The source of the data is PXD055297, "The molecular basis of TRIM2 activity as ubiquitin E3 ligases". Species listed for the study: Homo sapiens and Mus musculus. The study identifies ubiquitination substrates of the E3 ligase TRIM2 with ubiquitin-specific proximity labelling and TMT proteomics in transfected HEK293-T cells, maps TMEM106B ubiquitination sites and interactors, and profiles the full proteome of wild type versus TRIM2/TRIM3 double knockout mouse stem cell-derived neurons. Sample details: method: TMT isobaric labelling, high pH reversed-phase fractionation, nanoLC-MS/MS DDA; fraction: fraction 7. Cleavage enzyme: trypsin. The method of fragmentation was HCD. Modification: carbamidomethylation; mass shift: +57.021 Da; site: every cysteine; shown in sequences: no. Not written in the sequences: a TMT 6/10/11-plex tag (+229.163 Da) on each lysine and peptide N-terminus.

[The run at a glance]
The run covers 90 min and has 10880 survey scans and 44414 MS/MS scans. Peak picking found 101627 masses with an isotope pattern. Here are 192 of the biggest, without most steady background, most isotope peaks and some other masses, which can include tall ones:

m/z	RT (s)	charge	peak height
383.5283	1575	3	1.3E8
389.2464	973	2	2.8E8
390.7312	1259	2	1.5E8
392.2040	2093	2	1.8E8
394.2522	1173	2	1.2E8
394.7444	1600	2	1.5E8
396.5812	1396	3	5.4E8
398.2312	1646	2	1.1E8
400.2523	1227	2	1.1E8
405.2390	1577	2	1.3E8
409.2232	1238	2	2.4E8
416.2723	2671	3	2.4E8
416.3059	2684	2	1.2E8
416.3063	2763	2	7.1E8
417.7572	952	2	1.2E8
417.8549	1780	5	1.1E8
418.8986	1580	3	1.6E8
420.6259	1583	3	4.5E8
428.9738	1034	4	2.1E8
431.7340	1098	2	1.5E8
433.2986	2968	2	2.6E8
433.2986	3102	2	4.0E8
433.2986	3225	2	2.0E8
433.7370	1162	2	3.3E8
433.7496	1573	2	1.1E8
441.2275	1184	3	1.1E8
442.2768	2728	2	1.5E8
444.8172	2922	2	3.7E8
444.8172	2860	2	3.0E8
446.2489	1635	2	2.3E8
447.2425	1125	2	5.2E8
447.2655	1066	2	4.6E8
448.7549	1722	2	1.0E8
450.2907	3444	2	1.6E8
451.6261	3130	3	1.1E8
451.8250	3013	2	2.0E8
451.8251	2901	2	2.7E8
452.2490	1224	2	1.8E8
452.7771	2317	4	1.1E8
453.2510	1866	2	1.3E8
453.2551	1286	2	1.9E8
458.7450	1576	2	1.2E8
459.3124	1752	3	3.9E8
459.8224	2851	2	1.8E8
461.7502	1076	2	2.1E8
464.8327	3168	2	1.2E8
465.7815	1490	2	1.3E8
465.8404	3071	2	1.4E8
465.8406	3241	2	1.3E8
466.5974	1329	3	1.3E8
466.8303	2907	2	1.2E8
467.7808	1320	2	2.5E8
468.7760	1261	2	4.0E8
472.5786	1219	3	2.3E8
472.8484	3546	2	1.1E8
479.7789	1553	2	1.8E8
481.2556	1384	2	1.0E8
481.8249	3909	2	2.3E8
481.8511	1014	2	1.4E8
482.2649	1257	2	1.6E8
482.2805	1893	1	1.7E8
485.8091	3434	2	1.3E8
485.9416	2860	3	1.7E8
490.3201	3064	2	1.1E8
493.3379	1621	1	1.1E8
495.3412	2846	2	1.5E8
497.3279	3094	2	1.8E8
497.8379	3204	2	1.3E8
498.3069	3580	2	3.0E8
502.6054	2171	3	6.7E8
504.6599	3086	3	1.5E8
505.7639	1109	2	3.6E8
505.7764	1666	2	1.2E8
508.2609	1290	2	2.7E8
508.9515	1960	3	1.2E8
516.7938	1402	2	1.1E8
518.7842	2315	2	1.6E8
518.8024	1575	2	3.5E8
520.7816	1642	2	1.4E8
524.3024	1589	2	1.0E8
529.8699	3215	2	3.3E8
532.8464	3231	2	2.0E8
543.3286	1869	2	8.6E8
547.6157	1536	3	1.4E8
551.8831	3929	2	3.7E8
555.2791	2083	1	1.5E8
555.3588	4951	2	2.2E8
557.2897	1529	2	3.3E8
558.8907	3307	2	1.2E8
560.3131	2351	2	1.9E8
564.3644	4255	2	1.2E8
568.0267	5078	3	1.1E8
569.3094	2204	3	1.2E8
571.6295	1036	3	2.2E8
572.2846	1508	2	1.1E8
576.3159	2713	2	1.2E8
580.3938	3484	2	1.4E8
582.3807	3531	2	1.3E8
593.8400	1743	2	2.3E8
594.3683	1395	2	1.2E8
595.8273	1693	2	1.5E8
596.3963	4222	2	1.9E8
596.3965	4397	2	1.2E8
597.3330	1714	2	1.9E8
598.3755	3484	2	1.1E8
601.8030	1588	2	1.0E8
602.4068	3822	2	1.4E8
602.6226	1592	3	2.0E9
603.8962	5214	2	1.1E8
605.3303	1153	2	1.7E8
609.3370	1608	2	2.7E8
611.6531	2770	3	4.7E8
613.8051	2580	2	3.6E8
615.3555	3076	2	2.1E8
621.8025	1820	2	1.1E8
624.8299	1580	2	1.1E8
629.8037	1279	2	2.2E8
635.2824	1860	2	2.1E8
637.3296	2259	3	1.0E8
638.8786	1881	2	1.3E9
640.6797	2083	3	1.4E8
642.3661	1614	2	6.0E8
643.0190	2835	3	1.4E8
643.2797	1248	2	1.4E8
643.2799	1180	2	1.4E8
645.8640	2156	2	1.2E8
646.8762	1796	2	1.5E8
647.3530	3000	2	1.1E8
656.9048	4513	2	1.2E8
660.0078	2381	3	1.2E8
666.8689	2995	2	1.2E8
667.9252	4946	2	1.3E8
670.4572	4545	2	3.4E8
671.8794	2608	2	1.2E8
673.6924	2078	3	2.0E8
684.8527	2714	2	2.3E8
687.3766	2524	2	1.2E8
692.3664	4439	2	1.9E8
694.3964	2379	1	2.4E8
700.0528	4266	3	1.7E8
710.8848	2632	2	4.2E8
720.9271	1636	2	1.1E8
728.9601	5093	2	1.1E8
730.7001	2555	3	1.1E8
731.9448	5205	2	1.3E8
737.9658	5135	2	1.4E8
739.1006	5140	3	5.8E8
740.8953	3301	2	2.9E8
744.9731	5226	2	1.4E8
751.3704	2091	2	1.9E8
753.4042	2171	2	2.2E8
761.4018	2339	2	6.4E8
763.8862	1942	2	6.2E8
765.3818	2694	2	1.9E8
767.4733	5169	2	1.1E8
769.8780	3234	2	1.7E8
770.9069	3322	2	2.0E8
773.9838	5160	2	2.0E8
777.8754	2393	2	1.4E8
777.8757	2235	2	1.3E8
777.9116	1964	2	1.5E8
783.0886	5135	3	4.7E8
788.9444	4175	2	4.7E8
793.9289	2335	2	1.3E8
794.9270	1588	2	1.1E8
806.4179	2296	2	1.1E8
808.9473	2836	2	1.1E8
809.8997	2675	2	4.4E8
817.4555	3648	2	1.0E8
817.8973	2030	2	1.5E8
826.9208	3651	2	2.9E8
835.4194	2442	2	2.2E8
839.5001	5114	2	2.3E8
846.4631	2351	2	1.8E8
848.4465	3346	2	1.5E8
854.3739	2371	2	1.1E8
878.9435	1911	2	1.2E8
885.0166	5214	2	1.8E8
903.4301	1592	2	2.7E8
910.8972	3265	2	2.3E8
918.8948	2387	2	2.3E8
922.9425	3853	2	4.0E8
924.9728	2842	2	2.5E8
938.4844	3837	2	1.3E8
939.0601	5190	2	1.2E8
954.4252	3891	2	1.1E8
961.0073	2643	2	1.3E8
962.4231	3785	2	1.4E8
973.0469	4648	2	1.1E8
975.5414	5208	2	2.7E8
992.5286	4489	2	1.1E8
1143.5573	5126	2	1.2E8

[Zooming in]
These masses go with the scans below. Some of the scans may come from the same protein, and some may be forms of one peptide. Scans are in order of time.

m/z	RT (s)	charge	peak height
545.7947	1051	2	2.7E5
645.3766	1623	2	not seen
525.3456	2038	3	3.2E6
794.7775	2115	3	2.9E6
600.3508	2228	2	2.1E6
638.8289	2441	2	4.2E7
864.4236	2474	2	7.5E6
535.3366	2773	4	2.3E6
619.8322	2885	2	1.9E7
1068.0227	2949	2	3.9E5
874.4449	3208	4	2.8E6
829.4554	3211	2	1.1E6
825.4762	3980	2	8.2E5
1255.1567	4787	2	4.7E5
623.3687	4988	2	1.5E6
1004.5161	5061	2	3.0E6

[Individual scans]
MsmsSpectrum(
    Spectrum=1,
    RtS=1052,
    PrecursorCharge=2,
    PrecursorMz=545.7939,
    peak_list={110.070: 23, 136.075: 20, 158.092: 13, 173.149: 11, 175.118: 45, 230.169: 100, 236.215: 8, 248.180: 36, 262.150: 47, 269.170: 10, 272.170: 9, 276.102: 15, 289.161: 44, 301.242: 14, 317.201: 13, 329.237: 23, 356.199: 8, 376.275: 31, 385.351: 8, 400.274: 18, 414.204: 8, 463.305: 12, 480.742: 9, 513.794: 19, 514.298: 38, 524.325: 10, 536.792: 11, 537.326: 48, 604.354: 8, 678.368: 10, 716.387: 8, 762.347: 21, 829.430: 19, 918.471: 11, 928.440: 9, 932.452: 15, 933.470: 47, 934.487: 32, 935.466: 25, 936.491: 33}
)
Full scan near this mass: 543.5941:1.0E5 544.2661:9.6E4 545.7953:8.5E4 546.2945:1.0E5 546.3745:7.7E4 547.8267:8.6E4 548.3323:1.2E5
Peak identities:
imm. H: 110.070
imm. Y: 136.075
y1-NH3: 158.092
y1: 175.118
cleaved tag: 230.169
y2: 262.150
a1: 301.242
b1: 329.237
b2: 400.274
p-H2O²⁺: 536.792
b3: 537.326
y6: 762.347
b5: 829.430
Top candidate: VAHYESR
Posterior probability: 95%
Other contenders: nothing close
From: Zinc finger matrin-type protein 4 (Zmat4, Q8BZ94)

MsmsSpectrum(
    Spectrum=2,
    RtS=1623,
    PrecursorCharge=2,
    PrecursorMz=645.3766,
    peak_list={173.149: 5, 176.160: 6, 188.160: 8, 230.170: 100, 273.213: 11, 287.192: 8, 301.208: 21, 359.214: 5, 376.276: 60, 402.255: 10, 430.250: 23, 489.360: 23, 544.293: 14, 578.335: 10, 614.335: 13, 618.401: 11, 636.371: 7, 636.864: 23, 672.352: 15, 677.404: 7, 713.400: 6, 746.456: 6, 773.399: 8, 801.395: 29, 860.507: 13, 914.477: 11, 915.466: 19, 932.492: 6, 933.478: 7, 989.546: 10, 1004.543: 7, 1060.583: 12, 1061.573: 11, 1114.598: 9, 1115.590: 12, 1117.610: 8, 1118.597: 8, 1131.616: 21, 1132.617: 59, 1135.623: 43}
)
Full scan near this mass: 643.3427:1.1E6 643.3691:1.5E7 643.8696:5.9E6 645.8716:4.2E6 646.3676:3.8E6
Peak identities:
cleaved tag: 230.170
a1: 273.213
b1: 301.208
y1: 376.276
a2: 402.255
b2: 430.250
y2: 489.360
b3: 544.293
y3: 618.401
p-H2O²⁺: 636.371
p-NH3²⁺: 636.864
b4: 672.352
y4: 746.456
a5: 773.399
b5: 801.395
y5: 860.507
b6: 914.477
y6: 989.546
Top candidate: AENQELK
Posterior probability: 99%
Other contenders: nothing close
From: Zinc finger CCHC domain-containing protein 8 (Zcchc8, Q9CYA6)
Likely interfering peptide: GPTEVSDK (2+, m/z 645.87): y3 578.335, b4 614.335, y4 677.404, b5 713.400, b7 915.466, y7 1004.543

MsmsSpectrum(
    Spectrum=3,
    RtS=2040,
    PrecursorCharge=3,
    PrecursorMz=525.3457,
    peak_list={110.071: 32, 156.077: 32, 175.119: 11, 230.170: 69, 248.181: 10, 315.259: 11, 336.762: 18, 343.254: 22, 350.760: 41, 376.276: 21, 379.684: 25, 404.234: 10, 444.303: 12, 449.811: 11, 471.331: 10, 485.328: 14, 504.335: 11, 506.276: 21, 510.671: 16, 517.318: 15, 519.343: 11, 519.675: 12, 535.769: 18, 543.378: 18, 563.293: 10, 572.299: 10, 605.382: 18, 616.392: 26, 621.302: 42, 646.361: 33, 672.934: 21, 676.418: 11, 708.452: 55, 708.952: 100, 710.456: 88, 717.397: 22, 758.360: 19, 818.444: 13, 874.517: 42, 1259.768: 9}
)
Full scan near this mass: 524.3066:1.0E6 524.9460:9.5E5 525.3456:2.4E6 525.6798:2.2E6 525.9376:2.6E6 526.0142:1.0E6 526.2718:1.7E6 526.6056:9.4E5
Peak identities:
cleaved tag: 230.170
a1: 315.259
b1: 343.254
b2²⁺: 350.760
y1: 376.276
b4²⁺: 449.811
b5²⁺: 485.328
y2: 504.335
p-H2O³⁺: 519.343
p-NH3³⁺: 519.675
y3: 605.382
y7²⁺: 616.392
y4: 676.418
y6: 874.517
Top candidate: LKPTATQK
Posterior probability: 99%
Other contenders: nothing close
From: Nuclear pore complex protein Nup50 (Nup50, Q9JIH2)

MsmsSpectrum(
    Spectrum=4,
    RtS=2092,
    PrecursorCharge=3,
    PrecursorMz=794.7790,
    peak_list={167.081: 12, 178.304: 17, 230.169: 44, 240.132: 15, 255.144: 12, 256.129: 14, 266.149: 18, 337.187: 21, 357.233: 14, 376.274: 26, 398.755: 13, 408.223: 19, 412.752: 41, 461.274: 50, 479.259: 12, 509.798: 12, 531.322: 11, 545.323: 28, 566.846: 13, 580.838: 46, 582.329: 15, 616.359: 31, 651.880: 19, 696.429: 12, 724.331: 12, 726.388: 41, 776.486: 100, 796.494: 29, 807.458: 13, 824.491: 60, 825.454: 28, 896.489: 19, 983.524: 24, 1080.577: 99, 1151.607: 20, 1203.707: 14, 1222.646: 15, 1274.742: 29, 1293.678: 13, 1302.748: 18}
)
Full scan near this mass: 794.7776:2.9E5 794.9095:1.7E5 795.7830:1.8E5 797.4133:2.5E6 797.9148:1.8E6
Peak identities:
cleaved tag: 230.169
int APA: 240.132
y2-NH3: 255.144
int APS: 256.129
int PPA: 266.149
int PPAA: 337.187
int PPAAA: 408.223
b6²⁺: 412.752
b7²⁺: 461.274
int PPAAAA: 479.259
b8²⁺: 509.798
b9²⁺: 545.323
b10²⁺: 580.838
y6: 582.329
b11²⁺: 616.359
b12²⁺: 651.880
b5: 696.429
y8: 726.388
a6: 796.494
b6-NH3: 807.458
b6: 824.491
y9: 825.454
y10: 896.489
y11: 983.524
y12: 1080.577
y13: 1151.607
y14: 1222.646
a12: 1274.742
y15: 1293.678
b12: 1302.748
Top candidate: RAPAAQPPAAAAPSAVGSPAAAPR
Posterior probability: 99%
Other contenders: nothing close
From: Coiled-coil-helix-coiled-coil-helix domain-containing protein 2 (Chchd2, Q9D1L0)

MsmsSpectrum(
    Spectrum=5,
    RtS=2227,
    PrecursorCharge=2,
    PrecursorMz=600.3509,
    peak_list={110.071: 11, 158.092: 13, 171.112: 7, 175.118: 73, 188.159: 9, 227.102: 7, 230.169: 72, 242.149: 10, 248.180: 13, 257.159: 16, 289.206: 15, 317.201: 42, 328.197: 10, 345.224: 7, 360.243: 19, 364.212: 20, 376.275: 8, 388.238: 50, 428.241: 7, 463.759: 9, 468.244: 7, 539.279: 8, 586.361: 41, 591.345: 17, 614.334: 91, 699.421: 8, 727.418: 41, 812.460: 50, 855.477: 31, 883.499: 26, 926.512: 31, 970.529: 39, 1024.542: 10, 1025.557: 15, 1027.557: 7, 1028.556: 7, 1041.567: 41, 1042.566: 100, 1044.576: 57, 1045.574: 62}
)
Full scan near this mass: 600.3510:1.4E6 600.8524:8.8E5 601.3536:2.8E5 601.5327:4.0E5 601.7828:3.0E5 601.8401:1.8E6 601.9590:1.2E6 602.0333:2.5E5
Peak identities:
y1-NH3: 158.092
int AV: 171.112
y1: 175.118
int PE: 227.102
cleaved tag: 230.169
int LQ: 242.149
y2-NH3: 257.159
a1: 289.206
b1: 317.201
y3-NH3: 328.197
y3: 345.224
a2: 360.243
b2: 388.238
int PELQ: 468.244
int PELQA: 539.279
y5: 586.361
p-H2O²⁺: 591.345
b4: 614.334
a5: 699.421
b5: 727.418
y7: 812.460
b6: 855.477
y8: 883.499
b7: 926.512
Top candidate: SAPELQAVR
Posterior probability: 99%
Other contenders: nothing close
From: Coatomer subunit epsilon (Cope, O89079)

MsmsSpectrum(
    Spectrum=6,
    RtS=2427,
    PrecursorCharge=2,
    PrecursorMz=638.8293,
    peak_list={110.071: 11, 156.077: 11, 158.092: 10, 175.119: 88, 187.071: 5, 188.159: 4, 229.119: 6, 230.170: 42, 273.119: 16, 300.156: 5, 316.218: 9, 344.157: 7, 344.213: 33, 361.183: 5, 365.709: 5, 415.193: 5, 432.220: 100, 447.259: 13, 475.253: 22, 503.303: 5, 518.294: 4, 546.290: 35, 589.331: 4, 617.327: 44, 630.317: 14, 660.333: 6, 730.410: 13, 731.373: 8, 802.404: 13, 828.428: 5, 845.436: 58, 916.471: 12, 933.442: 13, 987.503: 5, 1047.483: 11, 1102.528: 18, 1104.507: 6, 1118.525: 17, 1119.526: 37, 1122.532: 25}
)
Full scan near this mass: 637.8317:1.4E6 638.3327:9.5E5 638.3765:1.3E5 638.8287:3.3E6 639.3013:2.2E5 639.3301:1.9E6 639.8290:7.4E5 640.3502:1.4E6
Peak identities:
y1-NH3: 158.092
y1: 175.119
int DA: 187.071
int LD: 229.119
cleaved tag: 230.170
y2-NH3: 273.119
int ALD: 300.156
a1: 316.218
y3-NH3: 344.157
b1: 344.213
y3: 361.183
y4-NH3: 415.193
y4: 432.220
a2: 447.259
b2: 475.253
a3: 518.294
b3: 546.290
a4: 589.331
b4: 617.327
p-NH3²⁺: 630.317
y6: 660.333
b5: 730.410
y7: 731.373
y8: 802.404
b6: 845.436
b7: 916.471
y9: 933.442
b8: 987.503
b9: 1102.528
Top candidate: NMAALDAADR
Posterior probability: 99%
Other contenders: nothing close
From: CDP-diacylglycerol--inositol 3-phosphatidyltransferase (Cdipt, Q8VDP6)

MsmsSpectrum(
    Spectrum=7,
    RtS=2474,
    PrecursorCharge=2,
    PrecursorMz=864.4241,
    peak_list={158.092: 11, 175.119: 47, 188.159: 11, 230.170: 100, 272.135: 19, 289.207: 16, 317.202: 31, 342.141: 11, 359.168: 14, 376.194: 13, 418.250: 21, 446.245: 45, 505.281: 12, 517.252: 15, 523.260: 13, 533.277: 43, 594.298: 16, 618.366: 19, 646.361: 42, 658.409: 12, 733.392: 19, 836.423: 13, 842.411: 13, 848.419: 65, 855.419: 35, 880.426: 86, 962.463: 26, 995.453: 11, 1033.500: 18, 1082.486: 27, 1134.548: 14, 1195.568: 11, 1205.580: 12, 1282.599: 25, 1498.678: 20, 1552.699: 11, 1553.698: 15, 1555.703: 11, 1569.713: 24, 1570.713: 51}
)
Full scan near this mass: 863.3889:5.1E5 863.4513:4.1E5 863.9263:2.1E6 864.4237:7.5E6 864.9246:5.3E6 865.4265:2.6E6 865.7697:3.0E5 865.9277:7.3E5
Peak identities:
y1-NH3: 158.092
y1: 175.119
cleaved tag: 230.170
y2-NH3: 272.135
a1: 289.207
b1: 317.202
y3-NH3: 359.168
y3: 376.194
a2: 418.250
b2: 446.245
a3: 505.281
y4: 523.260
b3: 533.277
y5: 594.298
a4: 618.366
b4: 646.361
b5: 733.392
b6: 848.419
p-H2O²⁺: 855.419
y8: 880.426
b7: 962.463
y9: 995.453
b8: 1033.500
y10: 1082.486
b9: 1134.548
y11: 1195.568
b10: 1205.580
y12: 1282.599
Top candidate: SESLSDNATAFSNR
Posterior probability: 99%
Other contenders: nothing close
From: Vesicle-associated membrane protein 4 (Vamp4, O70480)

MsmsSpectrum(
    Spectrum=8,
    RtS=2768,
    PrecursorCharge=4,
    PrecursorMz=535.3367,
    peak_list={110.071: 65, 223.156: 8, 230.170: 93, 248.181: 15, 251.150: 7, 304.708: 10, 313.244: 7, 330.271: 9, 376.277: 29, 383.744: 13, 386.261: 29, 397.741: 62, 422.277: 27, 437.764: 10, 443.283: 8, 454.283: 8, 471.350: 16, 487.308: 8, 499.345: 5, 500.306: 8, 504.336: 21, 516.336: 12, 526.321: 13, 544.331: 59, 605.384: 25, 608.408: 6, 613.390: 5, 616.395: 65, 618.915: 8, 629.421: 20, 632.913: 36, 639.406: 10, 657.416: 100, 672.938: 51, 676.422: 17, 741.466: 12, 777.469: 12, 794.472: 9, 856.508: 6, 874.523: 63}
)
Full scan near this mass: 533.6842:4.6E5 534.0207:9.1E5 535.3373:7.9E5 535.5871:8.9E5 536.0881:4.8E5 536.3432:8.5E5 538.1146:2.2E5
Relative to scan 3, the neutral mass is about 564.30 Da heavier. The peaks in common include scan 3's y1, y2, y3, y4, y6 and y7²⁺. Moved by the same mass, divided by the ion's charge: scan 3's b2²⁺ to 632.913 (b8²⁺ here).
Peak identities:
imm. H: 110.071
int LH-CO: 223.156
cleaved tag: 230.170
int LH: 251.150
y1: 376.277
b2: 386.261
b6²⁺: 397.741
b8³⁺: 422.277
y6²⁺: 437.764
b3: 443.283
b7²⁺: 454.283
int LK: 471.350
y2-NH3: 487.308
y2: 504.336
a4: 516.336
b4-H2O: 526.321
b4: 544.331
y3: 605.384
int HLK: 608.408
y7²⁺: 616.395
a5: 629.421
b8²⁺: 632.913
b5-H2O: 639.406
b5: 657.416
y8²⁺: 672.938
y4: 676.422
y9²⁺: 741.466
y5: 777.469
b6: 794.472
y6-H2O: 856.508
y6: 874.523
Top candidate: GVGTLHLKPTATQK
Posterior probability: 99%
Other contenders: nothing close
From: Nuclear pore complex protein Nup50 (Nup50, Q9JIH2)

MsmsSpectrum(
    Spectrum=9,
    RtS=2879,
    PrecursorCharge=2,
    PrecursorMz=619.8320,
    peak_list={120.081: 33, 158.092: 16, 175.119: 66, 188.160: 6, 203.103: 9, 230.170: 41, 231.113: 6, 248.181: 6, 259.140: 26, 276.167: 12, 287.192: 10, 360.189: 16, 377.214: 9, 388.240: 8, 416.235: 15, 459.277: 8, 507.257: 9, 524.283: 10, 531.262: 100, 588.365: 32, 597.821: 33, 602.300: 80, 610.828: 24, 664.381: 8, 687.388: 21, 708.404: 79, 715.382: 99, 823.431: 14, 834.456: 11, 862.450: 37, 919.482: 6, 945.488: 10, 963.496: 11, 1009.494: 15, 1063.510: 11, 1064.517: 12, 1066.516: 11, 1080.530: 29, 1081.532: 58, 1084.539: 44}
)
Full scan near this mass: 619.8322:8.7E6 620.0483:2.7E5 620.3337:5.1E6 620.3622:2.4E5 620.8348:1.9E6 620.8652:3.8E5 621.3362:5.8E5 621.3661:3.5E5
Peak identities:
imm. F: 120.081
y1-NH3: 158.092
y1: 175.119
int TT: 203.103
cleaved tag: 230.170
y2-NH3: 259.140
y2: 276.167
b1: 287.192
y3-NH3: 360.189
y3: 377.214
a2: 388.240
b2: 416.235
y4-NH3: 507.257
y4: 524.283
b3: 531.262
b4: 602.300
p-H2O²⁺: 610.828
a5: 687.388
y6: 708.404
b5: 715.382
y7: 823.431
a6: 834.456
b6: 862.450
b7-H2O: 945.488
b7: 963.496
Top candidate: GEDALFTTR
Posterior probability: 99%
Other contenders: nothing close
From: Translocation protein SEC62 (Sec62, Q8BU14)

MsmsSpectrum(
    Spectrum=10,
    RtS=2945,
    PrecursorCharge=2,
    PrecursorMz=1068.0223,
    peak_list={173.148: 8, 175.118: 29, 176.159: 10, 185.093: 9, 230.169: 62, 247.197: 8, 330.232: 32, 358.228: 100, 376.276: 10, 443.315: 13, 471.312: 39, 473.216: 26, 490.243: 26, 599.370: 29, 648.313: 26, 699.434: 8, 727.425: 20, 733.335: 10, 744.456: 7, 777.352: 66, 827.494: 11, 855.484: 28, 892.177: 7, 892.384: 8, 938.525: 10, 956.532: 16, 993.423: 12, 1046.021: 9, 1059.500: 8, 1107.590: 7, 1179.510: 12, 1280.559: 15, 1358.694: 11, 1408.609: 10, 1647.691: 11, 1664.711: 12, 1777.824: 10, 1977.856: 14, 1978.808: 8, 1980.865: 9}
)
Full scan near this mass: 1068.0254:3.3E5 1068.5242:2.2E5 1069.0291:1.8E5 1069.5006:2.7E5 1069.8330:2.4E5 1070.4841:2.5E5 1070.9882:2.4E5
Peak identities:
y1: 175.118
int PS: 185.093
cleaved tag: 230.169
a1: 330.232
b1: 358.228
a2: 443.315
b2: 471.312
y4-NH3: 473.216
y4: 490.243
b3: 599.370
y6: 648.313
a4: 699.434
b4: 727.425
y7: 777.352
a5: 827.494
b5: 855.484
y8: 892.384
b6-H2O: 938.525
b6: 956.532
y9: 993.423
p-NH3²⁺: 1059.500
y10: 1179.510
y11: 1280.559
b9: 1358.694
y12: 1408.609
y14-NH3: 1647.691
y14: 1664.711
y15: 1777.824
Top candidate: QIQQQTWTDEGTPSMR
Posterior probability: 99%
Other contenders: nothing close
From: Leucyl-cystinyl aminopeptidase (Lnpep, Q8C129)

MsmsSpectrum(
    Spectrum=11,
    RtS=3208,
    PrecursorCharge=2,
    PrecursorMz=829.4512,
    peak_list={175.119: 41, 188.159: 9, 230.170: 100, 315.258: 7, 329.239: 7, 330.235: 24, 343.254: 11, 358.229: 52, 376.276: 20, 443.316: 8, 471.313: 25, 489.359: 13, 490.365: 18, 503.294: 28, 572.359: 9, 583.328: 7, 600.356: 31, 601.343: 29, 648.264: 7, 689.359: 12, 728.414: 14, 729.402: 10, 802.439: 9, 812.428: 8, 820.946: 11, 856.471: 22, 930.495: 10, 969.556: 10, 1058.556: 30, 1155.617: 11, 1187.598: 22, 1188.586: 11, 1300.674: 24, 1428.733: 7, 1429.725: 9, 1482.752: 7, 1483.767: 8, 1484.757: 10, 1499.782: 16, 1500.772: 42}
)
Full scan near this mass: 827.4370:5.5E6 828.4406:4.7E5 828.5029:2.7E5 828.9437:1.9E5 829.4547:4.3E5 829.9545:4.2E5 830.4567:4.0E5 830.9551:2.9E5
Peak identities:
y1: 175.119
cleaved tag: 230.170
a1: 330.235
b1: 358.229
a2: 443.316
b2: 471.313
y5: 503.294
a3: 572.359
b3-NH3: 583.328
b3: 600.356
y7: 689.359
b4: 728.414
y8: 802.439
p-NH3²⁺: 820.946
b5: 856.471
y9: 930.495
b6: 969.556
y10: 1058.556
b8: 1155.617
y11: 1187.598
y12: 1300.674
Top candidate: QLEQQLGEAGSLR
Posterior probability: 90%
Other contenders: nothing close
From: Thyroid hormone receptor alpha (Thra, P63058)

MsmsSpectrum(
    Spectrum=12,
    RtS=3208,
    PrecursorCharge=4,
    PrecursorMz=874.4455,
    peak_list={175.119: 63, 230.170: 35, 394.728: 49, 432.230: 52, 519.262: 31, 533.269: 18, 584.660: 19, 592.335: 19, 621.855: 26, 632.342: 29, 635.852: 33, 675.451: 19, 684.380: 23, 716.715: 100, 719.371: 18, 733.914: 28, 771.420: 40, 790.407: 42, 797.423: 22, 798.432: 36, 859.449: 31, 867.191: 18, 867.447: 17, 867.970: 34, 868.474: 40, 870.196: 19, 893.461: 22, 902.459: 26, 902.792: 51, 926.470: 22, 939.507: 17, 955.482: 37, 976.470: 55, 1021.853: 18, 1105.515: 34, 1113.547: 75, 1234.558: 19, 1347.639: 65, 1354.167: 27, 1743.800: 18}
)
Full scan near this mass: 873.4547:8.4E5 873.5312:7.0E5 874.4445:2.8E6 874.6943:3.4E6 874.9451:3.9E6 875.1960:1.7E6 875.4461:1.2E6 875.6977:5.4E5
Peak identities:
y1: 175.119
cleaved tag: 230.170
b5²⁺: 394.728
b2: 432.230
b3: 519.262
y4: 533.269
b14³⁺: 584.660
b9²⁺: 592.335
b4: 632.342
b10²⁺: 635.852
b11²⁺: 684.380
b18³⁺: 716.715
y6: 719.371
b12²⁺: 733.914
b5-NH3: 771.420
y7: 790.407
b20³⁺: 797.423
b13²⁺: 798.432
b22³⁺: 859.449
b14-NH3²⁺: 867.970
b6-NH3: 868.474
p-NH3⁴⁺: 870.196
b23³⁺: 902.459
b23³⁺+i: 902.792
b7-NH3: 939.507
y9: 976.470
y28³⁺: 1021.853
y10: 1105.515
y11: 1234.558
y12: 1347.639
y25²⁺: 1354.167
y16: 1743.800
Top candidate: SDSLRPALNSPVERPSPDLEEGEASVQTER
Posterior probability: 99%
Other contenders: nothing close
From: E3 ubiquitin-protein ligase AMFR (Amfr, Q9R049)

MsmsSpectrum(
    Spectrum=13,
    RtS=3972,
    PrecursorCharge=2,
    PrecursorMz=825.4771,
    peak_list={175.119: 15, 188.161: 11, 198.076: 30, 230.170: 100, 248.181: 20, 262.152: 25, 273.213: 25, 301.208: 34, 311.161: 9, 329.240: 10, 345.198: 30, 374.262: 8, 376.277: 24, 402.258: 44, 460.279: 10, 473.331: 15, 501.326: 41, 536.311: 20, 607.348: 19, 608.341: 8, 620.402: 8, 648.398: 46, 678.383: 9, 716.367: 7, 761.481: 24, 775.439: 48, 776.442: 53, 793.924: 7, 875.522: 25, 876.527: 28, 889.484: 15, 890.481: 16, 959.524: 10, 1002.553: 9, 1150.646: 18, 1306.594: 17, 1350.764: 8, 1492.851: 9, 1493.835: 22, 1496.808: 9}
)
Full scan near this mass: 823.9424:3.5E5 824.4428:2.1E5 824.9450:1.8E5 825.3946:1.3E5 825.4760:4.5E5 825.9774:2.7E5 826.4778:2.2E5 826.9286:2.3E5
Peak identities:
cleaved tag: 230.170
a1: 273.213
b1: 301.208
a2: 374.262
y1: 376.277
b2: 402.258
a3: 473.331
b3: 501.326
y2: 536.311
y3: 607.348
a4: 620.402
b4: 648.398
y4: 678.383
b5: 761.481
y5: 775.439
b6: 875.522
y6: 889.484
y6+i: 890.481
y7: 1002.553
Top candidate: ATVFLNPAACK
Posterior probability: 99%
Other contenders: nothing close
From: Acylglycerol kinase, mitochondrial (Agk, Q9ESW4)

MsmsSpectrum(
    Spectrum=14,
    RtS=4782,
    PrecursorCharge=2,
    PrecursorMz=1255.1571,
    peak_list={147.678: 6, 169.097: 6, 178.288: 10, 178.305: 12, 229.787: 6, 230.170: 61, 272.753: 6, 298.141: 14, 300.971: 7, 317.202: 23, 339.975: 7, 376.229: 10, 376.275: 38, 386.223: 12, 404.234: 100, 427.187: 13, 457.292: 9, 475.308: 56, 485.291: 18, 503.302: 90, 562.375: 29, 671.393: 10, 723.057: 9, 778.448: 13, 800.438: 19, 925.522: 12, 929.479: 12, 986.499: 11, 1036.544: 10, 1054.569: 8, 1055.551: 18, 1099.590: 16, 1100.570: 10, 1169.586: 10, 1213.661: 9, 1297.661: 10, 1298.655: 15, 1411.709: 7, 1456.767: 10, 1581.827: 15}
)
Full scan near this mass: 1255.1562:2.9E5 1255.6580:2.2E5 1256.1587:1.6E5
Peak identities:
int PA: 169.097
cleaved tag: 230.170
int PAE: 298.141
b1: 317.202
y1: 376.275
b2-H2O: 386.223
b2: 404.234
a3: 475.308
b3-H2O: 485.291
b3: 503.302
y3: 562.375
b5: 671.393
y5: 778.448
b6: 800.438
y6: 925.522
b7: 929.479
b8: 986.499
y7-H2O: 1036.544
y7: 1054.569
b9: 1099.590
y8: 1169.586
y9: 1297.661
y9+i: 1298.655
Top candidate: SSVPAEEGLIQDEFSESVK
Posterior probability: 99%
Other contenders: nothing close
From: Leucyl-cystinyl aminopeptidase (Lnpep, Q8C129)

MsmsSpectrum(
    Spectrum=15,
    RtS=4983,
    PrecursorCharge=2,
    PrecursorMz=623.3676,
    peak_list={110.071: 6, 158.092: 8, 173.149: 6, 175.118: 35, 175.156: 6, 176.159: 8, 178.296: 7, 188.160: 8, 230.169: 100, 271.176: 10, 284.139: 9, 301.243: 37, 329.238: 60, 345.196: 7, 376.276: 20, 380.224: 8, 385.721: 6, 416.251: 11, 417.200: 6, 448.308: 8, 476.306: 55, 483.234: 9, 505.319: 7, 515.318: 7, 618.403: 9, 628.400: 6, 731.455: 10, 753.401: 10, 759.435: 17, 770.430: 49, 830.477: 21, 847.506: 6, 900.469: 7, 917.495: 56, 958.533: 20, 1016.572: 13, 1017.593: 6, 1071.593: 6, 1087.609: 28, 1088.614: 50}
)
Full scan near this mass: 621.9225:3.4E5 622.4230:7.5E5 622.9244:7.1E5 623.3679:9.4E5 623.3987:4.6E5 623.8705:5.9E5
Peak identities:
y1-NH3: 158.092
y1: 175.118
cleaved tag: 230.169
y2-NH3: 271.176
int PW: 284.139
a1: 301.243
b1: 329.238
y6²⁺: 385.721
a2: 448.308
b2: 476.306
int PWAQ: 483.234
y6-NH3: 753.401
b4: 759.435
y6: 770.430
b5: 830.477
y7-NH3: 900.469
y7: 917.495
b6: 958.533
Top candidate: VFPWAQIR
Posterior probability: 99%
Other contenders: nothing close
From: Leucyl-cystinyl aminopeptidase (Lnpep, Q8C129)

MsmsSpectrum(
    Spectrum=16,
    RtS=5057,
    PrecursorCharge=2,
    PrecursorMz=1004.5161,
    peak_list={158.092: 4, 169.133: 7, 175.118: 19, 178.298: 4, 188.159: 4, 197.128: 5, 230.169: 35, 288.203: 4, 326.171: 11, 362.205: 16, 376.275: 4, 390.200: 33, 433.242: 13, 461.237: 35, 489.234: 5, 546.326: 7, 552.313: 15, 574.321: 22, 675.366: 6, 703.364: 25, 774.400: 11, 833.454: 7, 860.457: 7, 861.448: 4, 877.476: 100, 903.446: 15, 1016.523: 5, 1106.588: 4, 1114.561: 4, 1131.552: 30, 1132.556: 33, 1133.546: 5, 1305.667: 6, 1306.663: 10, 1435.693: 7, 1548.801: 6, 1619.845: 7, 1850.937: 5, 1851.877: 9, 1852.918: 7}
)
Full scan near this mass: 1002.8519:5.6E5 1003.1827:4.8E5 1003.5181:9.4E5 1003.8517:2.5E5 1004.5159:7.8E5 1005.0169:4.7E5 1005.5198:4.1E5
Peak identities:
y1-NH3: 158.092
int PV-CO: 169.133
y1: 175.118
int PV: 197.128
cleaved tag: 230.169
y2: 288.203
int LDP: 326.171
a1: 362.205
b1: 390.200
a2: 433.242
b2: 461.237
int PVEY: 489.234
a3: 546.326
y4: 552.313
b3: 574.321
a4: 675.366
b4: 703.364
b5: 774.400
y7-NH3: 860.457
y7: 877.476
b6: 903.446
b7: 1016.523
b8: 1131.552
b8+i: 1132.556
y11: 1305.667
Top candidate: CAIEAELDPVEYTLR
Posterior probability: 99%
Other contenders: nothing close
From: Ribonuclease P protein subunit p20 (Pop7, Q9DCH2)

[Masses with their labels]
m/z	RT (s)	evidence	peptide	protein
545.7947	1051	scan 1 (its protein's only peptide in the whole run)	VAHYESR	Zmat4 (rests on one peptide)
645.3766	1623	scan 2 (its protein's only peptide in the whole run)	AENQELK	Zcchc8 (rests on one peptide)
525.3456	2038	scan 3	LKPTATQK	Nup50
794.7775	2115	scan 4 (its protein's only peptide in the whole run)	RAPAAQPPAAAAPSAVGSPAAAPR	Chchd2 (rests on one peptide)
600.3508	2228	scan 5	SAPELQAVR	Cope
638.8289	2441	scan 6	NMAALDAADR	Cdipt
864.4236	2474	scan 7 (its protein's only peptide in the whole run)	SESLSDNATAFSNR	Vamp4 (rests on one peptide)
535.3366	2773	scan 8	GVGTLHLKPTATQK	Nup50
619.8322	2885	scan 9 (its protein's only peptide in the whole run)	GEDALFTTR	Sec62 (rests on one peptide)
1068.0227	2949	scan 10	QIQQQTWTDEGTPSMR	Lnpep
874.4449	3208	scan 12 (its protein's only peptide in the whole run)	SDSLRPALNSPVERPSPDLEEGEASVQTER	Amfr (rests on one peptide)
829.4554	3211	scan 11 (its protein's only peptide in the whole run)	QLEQQLGEAGSLR	Thra (rests on one peptide)
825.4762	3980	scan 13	ATVFLNPAACK	Agk
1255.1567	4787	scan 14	SSVPAEEGLIQDEFSESVK	Lnpep
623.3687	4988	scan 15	VFPWAQIR	Lnpep
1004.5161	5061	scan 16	CAIEAELDPVEYTLR	Pop7

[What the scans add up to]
- Scans 3 and 8: 2 peptides of Nuclear pore complex protein Nup50 (Nup50, Q9JIH2). These scans cover residues 375-388 of its 466 residues.
- Scans 10, 14 and 15: 3 peptides of Leucyl-cystinyl aminopeptidase (Lnpep, Q8C129). These scans cover residues 160-167, 335-353 and 802-817 of its 1025 residues.